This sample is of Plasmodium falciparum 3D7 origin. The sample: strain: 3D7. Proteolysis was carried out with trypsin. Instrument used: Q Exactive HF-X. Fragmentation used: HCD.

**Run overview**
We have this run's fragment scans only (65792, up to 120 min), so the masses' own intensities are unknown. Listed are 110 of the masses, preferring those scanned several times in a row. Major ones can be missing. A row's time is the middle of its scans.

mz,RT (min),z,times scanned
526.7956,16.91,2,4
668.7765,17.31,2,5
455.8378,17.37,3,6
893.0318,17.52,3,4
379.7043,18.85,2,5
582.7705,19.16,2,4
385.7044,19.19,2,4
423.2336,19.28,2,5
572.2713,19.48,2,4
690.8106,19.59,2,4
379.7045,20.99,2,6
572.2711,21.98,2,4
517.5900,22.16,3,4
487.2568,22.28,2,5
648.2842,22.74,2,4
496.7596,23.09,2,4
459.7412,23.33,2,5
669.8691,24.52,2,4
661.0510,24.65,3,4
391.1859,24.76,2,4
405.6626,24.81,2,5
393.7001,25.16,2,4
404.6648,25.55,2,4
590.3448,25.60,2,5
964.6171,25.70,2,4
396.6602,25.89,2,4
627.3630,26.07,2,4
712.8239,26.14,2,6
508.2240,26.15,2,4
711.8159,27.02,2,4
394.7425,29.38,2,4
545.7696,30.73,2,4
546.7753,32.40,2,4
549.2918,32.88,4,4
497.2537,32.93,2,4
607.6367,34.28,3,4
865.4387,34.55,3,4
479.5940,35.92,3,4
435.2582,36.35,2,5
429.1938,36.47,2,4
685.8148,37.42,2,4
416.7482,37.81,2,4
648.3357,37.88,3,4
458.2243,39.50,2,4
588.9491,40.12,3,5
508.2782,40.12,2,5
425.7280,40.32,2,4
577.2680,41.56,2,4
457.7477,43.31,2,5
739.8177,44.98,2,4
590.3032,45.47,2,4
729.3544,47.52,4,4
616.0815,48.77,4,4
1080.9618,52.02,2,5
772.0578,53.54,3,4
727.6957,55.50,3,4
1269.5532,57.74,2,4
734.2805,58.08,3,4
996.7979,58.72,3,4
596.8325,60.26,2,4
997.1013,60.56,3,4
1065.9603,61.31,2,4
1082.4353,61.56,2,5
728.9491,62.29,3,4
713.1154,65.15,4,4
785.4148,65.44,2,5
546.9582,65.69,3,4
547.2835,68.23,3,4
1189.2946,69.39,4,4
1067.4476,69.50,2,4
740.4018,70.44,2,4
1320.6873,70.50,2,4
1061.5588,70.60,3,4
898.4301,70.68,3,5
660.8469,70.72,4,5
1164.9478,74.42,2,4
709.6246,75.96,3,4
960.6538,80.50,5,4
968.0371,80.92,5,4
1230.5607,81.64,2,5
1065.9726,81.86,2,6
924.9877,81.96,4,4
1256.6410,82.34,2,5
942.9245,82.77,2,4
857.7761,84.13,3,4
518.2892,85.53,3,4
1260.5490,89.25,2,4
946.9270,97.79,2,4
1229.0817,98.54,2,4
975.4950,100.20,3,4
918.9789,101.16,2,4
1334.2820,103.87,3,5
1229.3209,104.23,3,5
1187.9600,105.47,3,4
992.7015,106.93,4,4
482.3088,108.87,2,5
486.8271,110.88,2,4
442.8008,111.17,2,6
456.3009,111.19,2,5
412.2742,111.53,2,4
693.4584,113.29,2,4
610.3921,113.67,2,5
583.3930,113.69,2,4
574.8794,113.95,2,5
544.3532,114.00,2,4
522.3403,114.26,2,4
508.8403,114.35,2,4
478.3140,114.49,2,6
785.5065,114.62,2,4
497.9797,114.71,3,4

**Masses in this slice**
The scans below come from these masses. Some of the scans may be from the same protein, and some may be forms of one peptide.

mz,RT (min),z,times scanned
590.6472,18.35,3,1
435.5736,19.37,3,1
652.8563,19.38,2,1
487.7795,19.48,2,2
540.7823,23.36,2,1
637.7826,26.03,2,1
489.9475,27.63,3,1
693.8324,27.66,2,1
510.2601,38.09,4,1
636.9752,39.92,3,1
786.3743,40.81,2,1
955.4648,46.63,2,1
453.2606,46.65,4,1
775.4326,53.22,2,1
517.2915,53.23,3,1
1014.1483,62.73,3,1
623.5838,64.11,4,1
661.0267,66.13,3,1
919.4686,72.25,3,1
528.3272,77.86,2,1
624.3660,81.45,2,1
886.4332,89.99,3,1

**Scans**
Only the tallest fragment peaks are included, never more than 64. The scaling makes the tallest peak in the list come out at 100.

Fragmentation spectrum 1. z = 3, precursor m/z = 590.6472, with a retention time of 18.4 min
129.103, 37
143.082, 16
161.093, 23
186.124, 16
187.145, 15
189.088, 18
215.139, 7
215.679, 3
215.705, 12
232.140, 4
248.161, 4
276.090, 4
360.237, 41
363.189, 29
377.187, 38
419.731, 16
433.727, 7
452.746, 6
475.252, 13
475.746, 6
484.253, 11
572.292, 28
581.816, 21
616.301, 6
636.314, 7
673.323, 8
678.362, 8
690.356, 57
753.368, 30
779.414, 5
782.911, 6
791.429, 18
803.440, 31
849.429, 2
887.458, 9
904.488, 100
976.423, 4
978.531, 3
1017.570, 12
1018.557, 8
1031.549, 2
Call: STGKQNHITITNDKGR (0.99)
Fragment ions: 161.093 a2; 186.124 internal-GK; 187.145 internal-IT-CO; 189.088 b2; 215.139 internal-IT; 232.140 y2; 360.237 y3; 377.187 b7++; 433.727 b8++; 452.746 y8++; 475.252 b9-H2O++; 484.253 b9++; 616.301 b6; 673.323 y6-NH3; 690.356 y6; 753.368 b7; 782.911 y14-NH3++; 791.429 y14++; 803.440 y7; 849.429 b8-NH3; 887.458 y8-NH3; 904.488 y8; 1017.570 y9

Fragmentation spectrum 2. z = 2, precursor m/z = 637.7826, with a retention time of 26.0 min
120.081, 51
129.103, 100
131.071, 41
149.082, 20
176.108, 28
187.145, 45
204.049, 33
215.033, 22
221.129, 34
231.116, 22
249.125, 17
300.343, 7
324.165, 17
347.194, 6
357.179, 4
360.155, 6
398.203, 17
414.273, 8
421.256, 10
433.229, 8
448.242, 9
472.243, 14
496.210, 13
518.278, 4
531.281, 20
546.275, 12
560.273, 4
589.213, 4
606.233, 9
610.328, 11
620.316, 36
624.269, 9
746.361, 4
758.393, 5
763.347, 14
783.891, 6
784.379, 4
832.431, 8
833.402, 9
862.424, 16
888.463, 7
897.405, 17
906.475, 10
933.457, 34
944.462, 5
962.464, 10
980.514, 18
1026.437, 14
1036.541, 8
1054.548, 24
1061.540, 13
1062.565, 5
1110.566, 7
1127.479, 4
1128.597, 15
Call: FTESSVQSDM[+15.9949]K (0.99)
Fragment ions: 120.081 F immonium; 129.103 y1-H2O; 221.129 a2; 231.116 b2-H2O; 249.125 b2; 360.155 b3-H2O; 496.210 y4; 560.273 y5-CH4SO; 624.269 y5; 833.402 y8-CH4SO; 897.405 y8; 1026.437 y9

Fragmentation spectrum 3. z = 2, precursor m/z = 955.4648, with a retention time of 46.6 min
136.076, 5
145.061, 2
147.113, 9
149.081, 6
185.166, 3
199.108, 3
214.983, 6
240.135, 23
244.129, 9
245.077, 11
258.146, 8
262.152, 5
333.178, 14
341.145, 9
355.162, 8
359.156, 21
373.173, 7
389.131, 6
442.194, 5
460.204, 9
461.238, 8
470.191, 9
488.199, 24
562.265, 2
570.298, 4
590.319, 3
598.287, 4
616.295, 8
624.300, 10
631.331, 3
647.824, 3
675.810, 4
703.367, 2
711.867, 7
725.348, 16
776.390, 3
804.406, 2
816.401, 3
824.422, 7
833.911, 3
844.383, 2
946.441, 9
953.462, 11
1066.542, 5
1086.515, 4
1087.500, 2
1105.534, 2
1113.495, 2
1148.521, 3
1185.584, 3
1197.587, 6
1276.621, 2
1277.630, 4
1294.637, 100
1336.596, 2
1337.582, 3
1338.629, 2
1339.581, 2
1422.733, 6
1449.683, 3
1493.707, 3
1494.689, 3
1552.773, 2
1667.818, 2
Call: SGVDEKPMIEVTYQGEK (0.99)
Fragment ions: 136.076 Y immonium; 145.061 b2; 147.113 y1; 244.129 b3; 245.077 internal-DE; 258.146 y2-H2O; 333.178 y3; 341.145 b4-H2O; 355.162 internal-DEK-H2O; 359.156 b4; 373.173 internal-DEK; 460.204 a5; 461.238 y4; 470.191 b5-H2O; 488.199 b5; 570.298 internal-PMIEV; 598.287 b6-H2O; 616.295 b6; 624.300 y5; 647.824 y11++; 711.867 y12++; 725.348 y6; 776.390 y13++; 824.422 y7; 833.911 y14++; 844.383 b8; 953.462 y8; 1066.542 y9; 1086.515 b10; 1185.584 b11; 1197.587 y10; 1276.621 y11-H2O; 1294.637 y11; 1422.733 y12; 1449.683 b13

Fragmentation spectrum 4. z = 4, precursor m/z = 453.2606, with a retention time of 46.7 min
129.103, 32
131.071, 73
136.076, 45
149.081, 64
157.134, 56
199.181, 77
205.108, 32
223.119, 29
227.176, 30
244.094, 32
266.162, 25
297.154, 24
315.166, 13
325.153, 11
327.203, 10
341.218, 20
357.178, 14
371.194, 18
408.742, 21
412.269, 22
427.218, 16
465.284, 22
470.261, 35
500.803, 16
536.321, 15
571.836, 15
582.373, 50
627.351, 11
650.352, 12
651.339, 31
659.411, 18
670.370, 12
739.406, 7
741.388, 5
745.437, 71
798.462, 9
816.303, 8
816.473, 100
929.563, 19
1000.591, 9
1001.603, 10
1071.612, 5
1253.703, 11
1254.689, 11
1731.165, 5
Call: IINEPTAAAIAYGLHKK (0.99)
Fragment ions: 129.103 y1-H2O; 136.076 Y immonium; 199.181 a2; 227.176 b2; 244.094 internal-NE; 266.162 internal-HK; 315.166 internal-TAAA; 327.203 internal-AAAI; 341.218 b3; 357.178 internal-INE; 408.742 y7++; 412.269 y3; 465.284 y8++; 470.261 b4; 500.803 y9++; 536.321 y10++; 571.836 y11++; 582.373 y5; 650.352 b6-H2O; 651.339 b6-NH3; 739.406 b7; 745.437 y6; 816.473 y7; 929.563 y8; 1000.591 y9; 1001.603 y9 isotope

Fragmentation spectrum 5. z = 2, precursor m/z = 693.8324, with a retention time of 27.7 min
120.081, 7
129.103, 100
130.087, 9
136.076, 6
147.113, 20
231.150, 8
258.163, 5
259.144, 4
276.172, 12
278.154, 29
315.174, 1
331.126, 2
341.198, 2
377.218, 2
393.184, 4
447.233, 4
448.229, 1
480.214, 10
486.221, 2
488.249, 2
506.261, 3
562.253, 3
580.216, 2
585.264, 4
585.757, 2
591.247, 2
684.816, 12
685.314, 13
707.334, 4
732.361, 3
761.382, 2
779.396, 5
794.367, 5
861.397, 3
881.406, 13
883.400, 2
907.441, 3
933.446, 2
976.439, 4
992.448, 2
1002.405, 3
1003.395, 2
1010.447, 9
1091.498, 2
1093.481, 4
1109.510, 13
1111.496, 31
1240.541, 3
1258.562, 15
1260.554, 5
Call: KFTESSVQSDMK (0.99)
Fragment ions: 120.081 F immonium; 129.103 y1-H2O; 130.087 y1-NH3; 147.113 y1; 258.163 b2-H2O; 259.144 b2-NH3; 276.172 b2; 278.154 y2; 331.126 internal-QSD; 377.218 b3; 393.184 y3; 480.214 y4; 488.249 b4-H2O; 506.261 b4; 591.247 y5-NH3; 685.314 prec-NH3++; 707.334 y6; 761.382 b7-H2O; 779.396 b7; 794.367 y7; 881.406 y8; 907.441 b8; 992.448 y9-H2O; 1010.447 y9; 1091.498 b10-H2O; 1093.481 y10-H2O; 1109.510 b10; 1111.496 y10; 1240.541 b11; 1258.562 y11

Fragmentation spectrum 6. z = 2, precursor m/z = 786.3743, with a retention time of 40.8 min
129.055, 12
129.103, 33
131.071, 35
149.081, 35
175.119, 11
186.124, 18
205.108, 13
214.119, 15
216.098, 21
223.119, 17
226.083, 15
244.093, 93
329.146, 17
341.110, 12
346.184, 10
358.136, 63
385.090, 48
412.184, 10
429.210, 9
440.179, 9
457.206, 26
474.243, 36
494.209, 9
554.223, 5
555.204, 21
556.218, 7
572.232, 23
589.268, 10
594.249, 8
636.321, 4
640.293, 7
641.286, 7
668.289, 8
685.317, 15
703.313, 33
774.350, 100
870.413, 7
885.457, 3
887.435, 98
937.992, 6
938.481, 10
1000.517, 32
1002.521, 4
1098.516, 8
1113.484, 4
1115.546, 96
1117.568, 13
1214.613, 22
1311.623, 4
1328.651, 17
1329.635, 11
Call: NENVDIIANDQGNR (0.99)
Fragment ions: 175.119 y1; 186.124 internal-NV-CO; 214.119 internal-NV; 216.098 a2; 226.083 b2-H2O; 244.093 b2; 329.146 internal-NVD; 341.110 b3-NH3; 346.184 y3; 358.136 b3; 429.210 a4; 440.179 b4-NH3; 457.206 b4; 474.243 y4; 554.223 b5-H2O; 555.204 b5-NH3; 572.232 b5; 589.268 y5; 668.289 b6-NH3; 685.317 b6; 703.313 y6; 774.350 y7; 870.413 y8-NH3; 887.435 y8; 1000.517 y9; 1098.516 b10; 1115.546 y10; 1214.613 y11; 1311.623 y12-NH3; 1328.651 y12

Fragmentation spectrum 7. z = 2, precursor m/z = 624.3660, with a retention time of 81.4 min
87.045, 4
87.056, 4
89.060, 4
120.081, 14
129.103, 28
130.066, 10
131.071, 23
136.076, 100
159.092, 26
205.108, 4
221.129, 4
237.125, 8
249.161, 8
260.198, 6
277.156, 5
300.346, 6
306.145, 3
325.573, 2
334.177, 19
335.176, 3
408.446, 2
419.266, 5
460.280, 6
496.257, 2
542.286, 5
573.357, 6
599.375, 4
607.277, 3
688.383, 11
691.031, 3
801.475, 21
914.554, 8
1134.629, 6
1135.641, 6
Call: LGYILDLAEIK (0.99)
Fragment ions: 129.103 y1-H2O; 136.076 Y immonium; 249.161 internal-YI-CO; 260.198 y2; 277.156 internal-YI; 334.177 b3; 460.280 y4; 573.357 y5; 688.383 y6; 801.475 y7; 914.554 y8; 1134.629 y10; 1135.641 y10 isotope

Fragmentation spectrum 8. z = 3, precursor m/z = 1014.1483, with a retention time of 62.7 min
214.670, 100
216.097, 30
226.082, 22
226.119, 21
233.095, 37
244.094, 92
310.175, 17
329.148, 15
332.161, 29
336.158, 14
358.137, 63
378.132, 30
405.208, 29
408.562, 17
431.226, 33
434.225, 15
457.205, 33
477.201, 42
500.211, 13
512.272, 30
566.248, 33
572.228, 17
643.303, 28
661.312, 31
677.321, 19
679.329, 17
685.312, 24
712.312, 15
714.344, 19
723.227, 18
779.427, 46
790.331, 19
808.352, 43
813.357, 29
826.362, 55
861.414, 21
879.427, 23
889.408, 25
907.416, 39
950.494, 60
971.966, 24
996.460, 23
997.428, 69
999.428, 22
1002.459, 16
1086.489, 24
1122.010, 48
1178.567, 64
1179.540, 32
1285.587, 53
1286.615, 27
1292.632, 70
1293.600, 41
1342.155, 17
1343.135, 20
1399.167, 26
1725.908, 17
Against scan 6, this peptide measures about 1468.69 Da heavier. Shared peaks include that scan's b2, b3, b4, b5 and b6.
Call: NENVDIIANDQGNRTTPSYVAFTDTER (0.90)
Fragment ions: 216.097 a2; 226.082 b2-H2O; 244.094 b2; 329.148 internal-NVD; 358.137 b3; 405.208 y3; 457.205 b4; 572.228 b5; 643.303 y11++; 685.312 b6; 879.427 y15++; 971.966 y17++; 1086.489 y19++; 1122.010 y20++; 1178.567 y21++; 1285.587 y11; 1292.632 y23++; 1342.155 y24++; 1399.167 y25++

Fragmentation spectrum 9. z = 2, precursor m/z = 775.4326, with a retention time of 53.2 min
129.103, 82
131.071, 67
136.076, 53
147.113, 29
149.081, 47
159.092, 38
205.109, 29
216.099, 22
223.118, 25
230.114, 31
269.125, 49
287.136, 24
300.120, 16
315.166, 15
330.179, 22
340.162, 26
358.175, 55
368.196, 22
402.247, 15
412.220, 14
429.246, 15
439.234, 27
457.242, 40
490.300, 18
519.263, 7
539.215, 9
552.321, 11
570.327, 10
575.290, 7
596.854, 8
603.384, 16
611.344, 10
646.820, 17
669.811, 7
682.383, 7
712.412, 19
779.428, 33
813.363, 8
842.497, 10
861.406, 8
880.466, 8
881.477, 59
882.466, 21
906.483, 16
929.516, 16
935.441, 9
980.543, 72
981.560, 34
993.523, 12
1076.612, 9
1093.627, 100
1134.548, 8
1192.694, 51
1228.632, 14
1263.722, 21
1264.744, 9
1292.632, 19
Call: GASAAVIVYDITNKK (0.99)
Fragment ions: 129.103 y1-H2O; 136.076 Y immonium; 147.113 y1; 216.099 b3; 230.114 internal-ASA; 269.125 b4-H2O; 287.136 b4; 330.179 a5; 340.162 b5-H2O; 358.175 b5; 429.246 a6; 439.234 b6-H2O; 457.242 b6; 490.300 y4; 552.321 b7-H2O; 570.327 b7; 596.854 y10++; 603.384 y5; 881.477 y7; 980.543 y8; 1076.612 y9-NH3; 1093.627 y9; 1192.694 y10

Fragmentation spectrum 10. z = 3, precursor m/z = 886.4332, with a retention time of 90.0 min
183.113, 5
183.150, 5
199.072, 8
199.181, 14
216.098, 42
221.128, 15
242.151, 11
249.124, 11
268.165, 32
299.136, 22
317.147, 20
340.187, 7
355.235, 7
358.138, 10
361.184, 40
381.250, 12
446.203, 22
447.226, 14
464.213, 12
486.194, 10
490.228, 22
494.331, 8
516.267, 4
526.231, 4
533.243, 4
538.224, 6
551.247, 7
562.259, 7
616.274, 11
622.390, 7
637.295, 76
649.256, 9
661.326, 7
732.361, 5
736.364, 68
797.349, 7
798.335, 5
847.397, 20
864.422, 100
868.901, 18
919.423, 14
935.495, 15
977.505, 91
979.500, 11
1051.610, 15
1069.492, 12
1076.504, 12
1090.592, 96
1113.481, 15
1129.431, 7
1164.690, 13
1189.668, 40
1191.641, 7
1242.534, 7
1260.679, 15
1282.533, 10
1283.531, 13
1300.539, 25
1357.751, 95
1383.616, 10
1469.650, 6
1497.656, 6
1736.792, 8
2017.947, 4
Call: SQTFSTYQDNQPAVLIQVFEGER (0.99)
Fragment ions: 199.072 b2-NH3; 216.098 b2; 221.128 internal-TF-CO; 242.151 internal-IQ; 249.124 internal-TF; 268.165 internal-PAV; 299.136 b3-H2O; 317.147 b3; 355.235 internal-LIQ; 358.138 internal-QDN; 361.184 y3; 381.250 internal-PAVL; 446.203 b4-H2O; 464.213 b4; 486.194 internal-QDNQ; 490.228 y4; 494.331 internal-PAVLI; 551.247 b5; 622.390 internal-PAVLIQ; 637.295 y5; 736.364 y6; 797.349 b7-H2O; 798.335 b7-NH3; 847.397 y7-NH3; 864.422 y7; 977.505 y8; 1090.592 y9; 1189.668 y10; 1282.533 b11-H2O; 1283.531 b11-NH3; 1300.539 b11; 1357.751 y12

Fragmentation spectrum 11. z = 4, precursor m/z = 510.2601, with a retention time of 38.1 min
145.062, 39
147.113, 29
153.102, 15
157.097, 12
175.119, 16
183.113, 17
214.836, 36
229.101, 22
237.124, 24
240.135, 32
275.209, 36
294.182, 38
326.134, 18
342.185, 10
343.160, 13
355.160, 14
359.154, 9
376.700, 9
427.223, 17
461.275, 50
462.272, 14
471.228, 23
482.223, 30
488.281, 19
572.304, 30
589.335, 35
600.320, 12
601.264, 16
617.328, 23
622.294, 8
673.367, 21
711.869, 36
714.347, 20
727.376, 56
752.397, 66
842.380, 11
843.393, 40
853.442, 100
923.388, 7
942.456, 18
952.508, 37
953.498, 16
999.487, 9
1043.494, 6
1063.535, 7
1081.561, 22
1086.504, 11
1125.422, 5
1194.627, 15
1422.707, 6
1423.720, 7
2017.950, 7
Compared with scan 3, the neutral mass is about 128.10 Da heavier. The peaks in common include scan 3's b2, b4, b10 and y1. Moved by the same mass: that scan's y3 to 461.275 (y4 here), y4 to 589.335 (y5 here), y5 to 752.397 (y6 here), y6 to 853.442 (y7 here), y7 to 952.508 (y8 here).
Call: SGVDEKPMIEVTYQGEKK (0.99)
Fragment ions: 145.062 b2; 147.113 y1; 229.101 internal-PM; 275.209 y2; 342.185 internal-PMI; 359.154 b4; 376.700 y6++; 427.223 y7++; 461.275 y4; 471.228 internal-PMIE; 572.304 y5-NH3; 589.335 y5; 711.869 y12++; 752.397 y6; 853.442 y7; 952.508 y8; 1063.535 y9-H2O; 1081.561 y9; 1086.504 b10; 1194.627 y10; 1422.707 y12; 1423.720 y12 isotope
Probably co-isolated: VGGHAAEYGAEALER (3+), giving 157.097 b2; 175.119 y1; 488.281 y4; 617.328 y5; 622.294 b7; 842.380 b9

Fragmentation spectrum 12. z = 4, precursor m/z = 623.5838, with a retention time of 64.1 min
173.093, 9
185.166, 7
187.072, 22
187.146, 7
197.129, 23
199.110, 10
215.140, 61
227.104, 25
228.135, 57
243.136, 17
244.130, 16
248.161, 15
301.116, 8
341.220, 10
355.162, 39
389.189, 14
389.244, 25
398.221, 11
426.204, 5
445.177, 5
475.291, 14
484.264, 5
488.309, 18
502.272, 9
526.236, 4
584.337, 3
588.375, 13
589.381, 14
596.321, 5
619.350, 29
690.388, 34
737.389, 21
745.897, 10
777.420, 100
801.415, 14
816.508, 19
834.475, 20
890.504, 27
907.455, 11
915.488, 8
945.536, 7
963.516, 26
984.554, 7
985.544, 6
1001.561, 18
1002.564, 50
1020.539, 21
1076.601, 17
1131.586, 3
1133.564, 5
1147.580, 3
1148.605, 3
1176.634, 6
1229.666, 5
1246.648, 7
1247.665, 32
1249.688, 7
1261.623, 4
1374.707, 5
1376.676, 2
Call: VQIKDKDTTFAPEQISAMVLEK (0.99)
Fragment ions: 228.135 b2; 341.220 b3; 355.162 internal-PEQ; 389.189 internal-SAMV; 389.244 y3; 488.309 y4; 584.337 b5; 619.350 y5; 690.388 y6; 737.389 b13++; 777.420 y7; 801.415 b14++; 890.504 y8; 1176.634 b10; 1229.666 b11-H2O; 1247.665 b11

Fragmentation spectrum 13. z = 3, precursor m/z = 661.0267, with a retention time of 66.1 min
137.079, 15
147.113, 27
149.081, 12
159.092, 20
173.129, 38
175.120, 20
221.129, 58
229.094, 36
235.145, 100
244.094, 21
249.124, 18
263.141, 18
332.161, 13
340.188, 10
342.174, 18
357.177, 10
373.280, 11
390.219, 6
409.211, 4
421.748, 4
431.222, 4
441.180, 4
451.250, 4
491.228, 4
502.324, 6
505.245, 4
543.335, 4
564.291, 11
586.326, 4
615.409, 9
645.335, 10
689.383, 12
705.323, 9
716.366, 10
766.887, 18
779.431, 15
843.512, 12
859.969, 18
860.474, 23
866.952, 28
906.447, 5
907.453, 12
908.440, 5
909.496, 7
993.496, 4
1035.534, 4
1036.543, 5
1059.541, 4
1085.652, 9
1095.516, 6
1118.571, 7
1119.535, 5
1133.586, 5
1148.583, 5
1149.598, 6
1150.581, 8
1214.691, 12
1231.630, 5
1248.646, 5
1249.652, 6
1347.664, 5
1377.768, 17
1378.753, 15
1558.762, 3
Call: YVNNIYENKEVLEILK (0.99)
Fragment ions: 147.113 y1; 235.145 a2; 263.141 b2; 373.280 y3; 491.228 b4; 502.324 y4; 543.335 y9++; 615.409 y5; 689.383 y11++; 843.512 y7; 859.969 y14++; 860.474 y14++ isotope; 909.496 y15++; 1085.652 y9; 1214.691 y10; 1377.768 y11
Probably co-isolated: NELFNLVNKDNINFQR (3+), giving 175.120 y1; 244.094 b2; 357.177 b3; 564.291 y4; 906.447 y7; 1148.583 y9

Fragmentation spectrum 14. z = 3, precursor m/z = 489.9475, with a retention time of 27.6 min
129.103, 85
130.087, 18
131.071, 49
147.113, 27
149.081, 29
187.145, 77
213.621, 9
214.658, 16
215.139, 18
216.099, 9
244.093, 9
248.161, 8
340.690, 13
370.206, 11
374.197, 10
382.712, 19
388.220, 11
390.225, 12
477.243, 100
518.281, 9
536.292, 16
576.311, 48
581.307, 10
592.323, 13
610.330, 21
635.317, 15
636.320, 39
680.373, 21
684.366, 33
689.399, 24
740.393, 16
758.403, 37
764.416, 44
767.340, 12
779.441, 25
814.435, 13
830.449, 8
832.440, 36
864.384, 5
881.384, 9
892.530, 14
Call: KSVHEVVLVGGSTR (0.90)
Fragment ions: 340.690 b6++; 390.225 b7++; 477.243 y5; 576.311 y6; 581.307 b5; 680.373 b6; 689.399 y7; 779.441 b7; 892.530 b8

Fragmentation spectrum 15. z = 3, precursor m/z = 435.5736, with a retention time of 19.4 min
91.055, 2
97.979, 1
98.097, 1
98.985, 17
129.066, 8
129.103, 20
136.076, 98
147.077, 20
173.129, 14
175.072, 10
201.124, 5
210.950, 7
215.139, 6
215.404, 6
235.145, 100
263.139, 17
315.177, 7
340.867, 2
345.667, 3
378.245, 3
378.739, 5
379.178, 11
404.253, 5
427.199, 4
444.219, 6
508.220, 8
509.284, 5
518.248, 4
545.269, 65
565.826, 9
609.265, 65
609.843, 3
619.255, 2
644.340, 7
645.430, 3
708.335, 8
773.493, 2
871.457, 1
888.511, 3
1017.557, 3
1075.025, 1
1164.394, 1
Call: SSLEDQKIKEK (0.90)
Fragment ions: 129.103 y1-H2O; 147.077 a2; 175.072 b2; 378.245 y6-H2O++; 378.739 y6-NH3++; 404.253 y3; 509.284 y8++; 565.826 y9++; 645.430 y5; 773.493 y6; 888.511 y7; 1017.557 y8

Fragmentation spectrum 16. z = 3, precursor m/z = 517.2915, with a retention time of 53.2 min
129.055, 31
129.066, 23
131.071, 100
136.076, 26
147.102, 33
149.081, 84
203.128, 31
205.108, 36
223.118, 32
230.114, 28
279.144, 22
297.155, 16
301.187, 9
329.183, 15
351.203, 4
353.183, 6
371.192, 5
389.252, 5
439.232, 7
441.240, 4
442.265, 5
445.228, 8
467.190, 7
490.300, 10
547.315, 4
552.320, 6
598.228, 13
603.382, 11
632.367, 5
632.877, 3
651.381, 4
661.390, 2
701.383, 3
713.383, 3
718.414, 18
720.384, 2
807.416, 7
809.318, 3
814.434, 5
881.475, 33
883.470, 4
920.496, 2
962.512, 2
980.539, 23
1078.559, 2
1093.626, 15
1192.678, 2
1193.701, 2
Same neutral mass as scan 9, at another charge and at about the same time. Recurring here: scan 9's y4, y5, y7, y8, y9 and y10.
Call: GASAAVIVYDITNKK (0.99)
Fragment ions: 129.066 b2; 136.076 Y immonium; 230.114 internal-ASA; 329.183 internal-ITN; 389.252 y3; 439.232 b6-H2O; 441.240 y7++; 490.300 y4; 547.315 y9++; 552.320 b7-H2O; 603.382 y5; 632.367 y11++; 651.381 b8-H2O; 701.383 y6-NH3; 718.414 y6; 814.434 b9-H2O; 881.475 y7; 980.539 y8; 1093.626 y9; 1192.678 y10

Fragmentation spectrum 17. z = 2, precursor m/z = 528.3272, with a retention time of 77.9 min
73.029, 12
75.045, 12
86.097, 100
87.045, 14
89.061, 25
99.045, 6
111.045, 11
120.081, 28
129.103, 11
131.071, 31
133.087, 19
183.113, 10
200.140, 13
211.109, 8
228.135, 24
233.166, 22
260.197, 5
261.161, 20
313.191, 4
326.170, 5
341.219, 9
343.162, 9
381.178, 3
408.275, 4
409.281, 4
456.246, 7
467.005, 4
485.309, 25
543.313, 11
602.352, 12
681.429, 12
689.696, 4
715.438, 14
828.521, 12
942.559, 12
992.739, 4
Call: LNLINDLLK (0.70) or INLLNDLLK (0.25)
The sequence fits with Ile and with Leu.
Fragment ions under the best match: 86.097 L/I immonium; 129.103 y1-H2O; 200.140 a2; 211.109 b2-NH3; 228.135 b2; 260.197 y2; 341.219 b3; 343.162 internal-IND; 456.246 internal-LIND; 602.352 y5; 715.438 y6; 828.521 y7; 942.559 y8

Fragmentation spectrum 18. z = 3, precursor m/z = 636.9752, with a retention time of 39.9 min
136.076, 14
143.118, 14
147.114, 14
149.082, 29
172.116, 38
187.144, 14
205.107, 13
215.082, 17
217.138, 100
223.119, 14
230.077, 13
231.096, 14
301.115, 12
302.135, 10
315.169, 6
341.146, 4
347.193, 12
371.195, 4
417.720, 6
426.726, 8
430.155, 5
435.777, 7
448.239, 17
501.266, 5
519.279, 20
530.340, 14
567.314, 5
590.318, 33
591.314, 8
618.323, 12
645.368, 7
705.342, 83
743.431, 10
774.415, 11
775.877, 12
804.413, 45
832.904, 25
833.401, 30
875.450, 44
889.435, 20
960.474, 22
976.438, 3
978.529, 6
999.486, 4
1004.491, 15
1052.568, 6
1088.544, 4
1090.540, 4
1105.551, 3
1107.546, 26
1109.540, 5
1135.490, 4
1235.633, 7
Call: MINDAEKFADEDKNLR (0.99)
Fragment ions: 217.138 a2; 301.115 internal-NDA; 430.155 internal-NDAE; 530.340 y4; 618.323 y10++; 645.368 y5; 774.415 y6; 775.877 y13++; 832.904 y14++; 833.401 y14++ isotope; 889.435 y7; 960.474 y8; 1107.546 y9; 1235.633 y10

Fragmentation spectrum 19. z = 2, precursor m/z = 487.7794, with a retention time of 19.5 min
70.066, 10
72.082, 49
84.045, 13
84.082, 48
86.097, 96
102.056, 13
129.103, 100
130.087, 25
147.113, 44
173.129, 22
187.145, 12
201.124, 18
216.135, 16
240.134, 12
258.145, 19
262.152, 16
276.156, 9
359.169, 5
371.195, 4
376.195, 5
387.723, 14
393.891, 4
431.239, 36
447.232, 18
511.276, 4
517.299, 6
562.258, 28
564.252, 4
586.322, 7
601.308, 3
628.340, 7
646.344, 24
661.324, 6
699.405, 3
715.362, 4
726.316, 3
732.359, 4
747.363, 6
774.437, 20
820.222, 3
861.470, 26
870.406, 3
Call: LSKEQIEK (0.99)
Fragment ions: 84.045 E-H2O immonium; 84.082 K-NH3 immonium; 86.097 L/I immonium; 102.056 E immonium; 129.103 y1-H2O; 130.087 y1-NH3; 147.113 y1; 173.129 a2; 201.124 b2; 216.135 internal-SK; 258.145 y2-H2O; 276.156 y2; 371.195 internal-EQI; 387.723 y6++; 431.239 y7++; 517.299 y4; 586.322 b5; 646.344 y5; 699.405 b6; 774.437 y6; 861.470 y7

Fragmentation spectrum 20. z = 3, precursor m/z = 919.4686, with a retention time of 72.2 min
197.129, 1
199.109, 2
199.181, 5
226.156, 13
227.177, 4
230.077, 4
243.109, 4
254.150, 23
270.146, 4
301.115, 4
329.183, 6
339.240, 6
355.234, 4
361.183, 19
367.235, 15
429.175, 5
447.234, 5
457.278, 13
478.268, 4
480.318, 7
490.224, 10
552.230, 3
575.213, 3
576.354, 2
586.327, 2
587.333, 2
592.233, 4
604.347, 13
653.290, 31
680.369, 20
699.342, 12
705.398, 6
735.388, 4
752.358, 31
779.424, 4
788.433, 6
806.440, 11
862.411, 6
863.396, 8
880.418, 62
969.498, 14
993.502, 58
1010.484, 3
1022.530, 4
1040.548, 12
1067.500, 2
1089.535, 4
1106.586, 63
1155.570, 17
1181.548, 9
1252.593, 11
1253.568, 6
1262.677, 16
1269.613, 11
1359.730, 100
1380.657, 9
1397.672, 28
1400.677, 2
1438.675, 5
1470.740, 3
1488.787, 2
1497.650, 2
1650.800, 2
Call: KSQIFTTYADNQPGVLIQVYEGER (0.99)
Fragment ions: 199.109 b2-NH3; 199.181 internal-LI-CO; 227.177 internal-LI; 230.077 internal-DN; 243.109 internal-NQ; 254.150 internal-PGV; 301.115 internal-ADN; 329.183 internal-SQI; 355.234 internal-LIQ; 361.183 y3; 367.235 internal-PGVL; 429.175 internal-ADNQ; 457.278 b4; 480.318 internal-PGVLI; 490.224 y4; 576.354 a5; 604.347 b5; 653.290 y5; 680.369 y12++; 699.342 b12++; 705.398 b6; 735.388 y13-H2O++; 752.358 y6; 788.433 b7-H2O; 806.440 b7; 862.411 y7-H2O; 863.396 y7-NH3; 880.418 y7; 969.498 b8; 993.502 y8; 1022.530 b9-H2O; 1040.548 b9; 1106.586 y9; 1155.570 b10; 1252.593 b11-NH3; 1262.677 y11; 1269.613 b11; 1359.730 y12; 1380.657 b12-NH3; 1397.672 b12

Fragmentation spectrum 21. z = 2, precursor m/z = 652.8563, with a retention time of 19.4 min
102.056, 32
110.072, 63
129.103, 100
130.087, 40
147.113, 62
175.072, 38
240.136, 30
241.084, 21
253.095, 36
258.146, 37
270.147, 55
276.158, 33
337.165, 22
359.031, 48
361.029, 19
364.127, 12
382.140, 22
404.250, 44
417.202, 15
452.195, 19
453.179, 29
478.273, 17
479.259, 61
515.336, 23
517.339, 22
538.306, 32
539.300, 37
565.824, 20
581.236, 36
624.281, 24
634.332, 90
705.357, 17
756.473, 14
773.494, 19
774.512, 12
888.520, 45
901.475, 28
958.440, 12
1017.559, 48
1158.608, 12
Same neutral mass as scan 15, at another charge and at about the same time. Recurring here: that scan's b2, y3, y6, y7, y8 and y9++.
Call: SSLEDQKIKEK (0.99)
Fragment ions: 102.056 E immonium; 129.103 y1-H2O; 130.087 y1-NH3; 147.113 y1; 175.072 b2; 258.146 y2-H2O; 270.147 b3-H2O; 276.158 y2; 404.250 y3; 417.202 b4; 517.339 y4; 565.824 y9++; 756.473 y6-NH3; 773.494 y6; 888.520 y7; 901.475 b8; 1017.559 y8; 1158.608 b10

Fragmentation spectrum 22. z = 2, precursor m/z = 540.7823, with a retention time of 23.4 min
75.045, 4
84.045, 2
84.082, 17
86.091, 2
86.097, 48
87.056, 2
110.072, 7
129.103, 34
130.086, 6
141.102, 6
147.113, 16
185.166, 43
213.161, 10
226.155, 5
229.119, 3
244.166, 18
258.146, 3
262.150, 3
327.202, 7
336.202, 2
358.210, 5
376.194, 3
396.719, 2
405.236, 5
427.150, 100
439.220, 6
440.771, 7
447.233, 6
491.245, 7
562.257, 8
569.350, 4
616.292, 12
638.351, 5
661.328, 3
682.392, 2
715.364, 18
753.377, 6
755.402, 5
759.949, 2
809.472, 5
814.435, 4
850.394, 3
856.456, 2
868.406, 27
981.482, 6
Call: VLDDAKYEK (0.99)
Fragment ions: 84.045 E-H2O immonium; 84.082 K-NH3 immonium; 86.097 L/I immonium; 129.103 y1-H2O; 130.086 y1-NH3; 147.113 y1; 185.166 a2; 213.161 b2; 258.146 y2-H2O; 439.220 y3; 491.245 y8++; 638.351 y5; 753.377 y6; 850.394 y7-H2O; 868.406 y7; 981.482 y8

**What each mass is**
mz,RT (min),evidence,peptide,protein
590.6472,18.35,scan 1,STGKQNHITITNDKGR,Heat shock 70 kDa protein (P11144)
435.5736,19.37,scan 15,SSLEDQKIKEK,Heat shock 70 kDa protein (P11144)
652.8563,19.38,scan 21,SSLEDQKIKEK,Heat shock 70 kDa protein (P11144)
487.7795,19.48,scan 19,LSKEQIEK,Endoplasmic reticulum chaperone BIP (Q8I2X4)
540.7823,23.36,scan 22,VLDDAKYEK,Endoplasmic reticulum chaperone BIP (Q8I2X4)
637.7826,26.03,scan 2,FTESSVQSDM[+15.9949]K,Heat shock 70 kDa protein (P11144)
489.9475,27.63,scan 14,KSVHEVVLVGGSTR,Heat shock 70 kDa protein (P11144)
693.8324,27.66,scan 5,KFTESSVQSDMK,Heat shock 70 kDa protein (P11144)
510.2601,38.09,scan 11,SGVDEKPMIEVTYQGEKK,Heat shock 70 kDa protein (P11144)
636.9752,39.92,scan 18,MINDAEKFADEDKNLR,Endoplasmic reticulum chaperone BIP (Q8I2X4)
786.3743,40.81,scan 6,NENVDIIANDQGNR,Heat shock 70 kDa protein (P11144)
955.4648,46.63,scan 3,SGVDEKPMIEVTYQGEK,Heat shock 70 kDa protein (P11144)
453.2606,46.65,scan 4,IINEPTAAAIAYGLHKK,Heat shock 70 kDa protein (P11144)
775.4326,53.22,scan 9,GASAAVIVYDITNKK,Ras-related protein Rab-5C (Q8I274)
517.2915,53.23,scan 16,GASAAVIVYDITNKK,Ras-related protein Rab-5C (Q8I274)
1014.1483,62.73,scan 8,NENVDIIANDQGNRTTPSYVAFTDTER,Heat shock 70 kDa protein (P11144)
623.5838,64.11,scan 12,VQIKDKDTTFAPEQISAMVLEK,Endoplasmic reticulum chaperone BIP (Q8I2X4)
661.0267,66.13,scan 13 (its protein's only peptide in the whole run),YVNNIYENKEVLEILK,"UMP-CMP kinase, putative (Q8I231) (rests on one peptide)"
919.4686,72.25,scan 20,KSQIFTTYADNQPGVLIQVYEGER,Heat shock 70 kDa protein (P11144)
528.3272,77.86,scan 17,LNLINDLLK (I or L uncertain),Uncharacterized protein (O96204)
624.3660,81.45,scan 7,LGYILDLAEIK,"Phosphatidylinositol 3- and 4-kinase, putative (O77353)"
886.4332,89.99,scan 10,SQTFSTYQDNQPAVLIQVFEGER,Endoplasmic reticulum chaperone BIP (Q8I2X4)

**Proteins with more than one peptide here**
- Scans 1, 2, 3, 4, 5, 6, 8, 11, 14, 15, 20 and 21: 11 peptides of Heat shock 70 kDa protein (P11144). These scans cover residues 34-60, 88-99, 107-124, 184-200, 342-355, 437-460, 507-522 and 564-574 of its 681 residues.
- Scans 10, 12, 18, 19 and 22: 5 peptides of Endoplasmic reticulum chaperone BIP (PF3D7_0917900, Q8I2X4). These scans cover residues 129-150, 342-350, 444-466 and 529-552 of its 652 residues.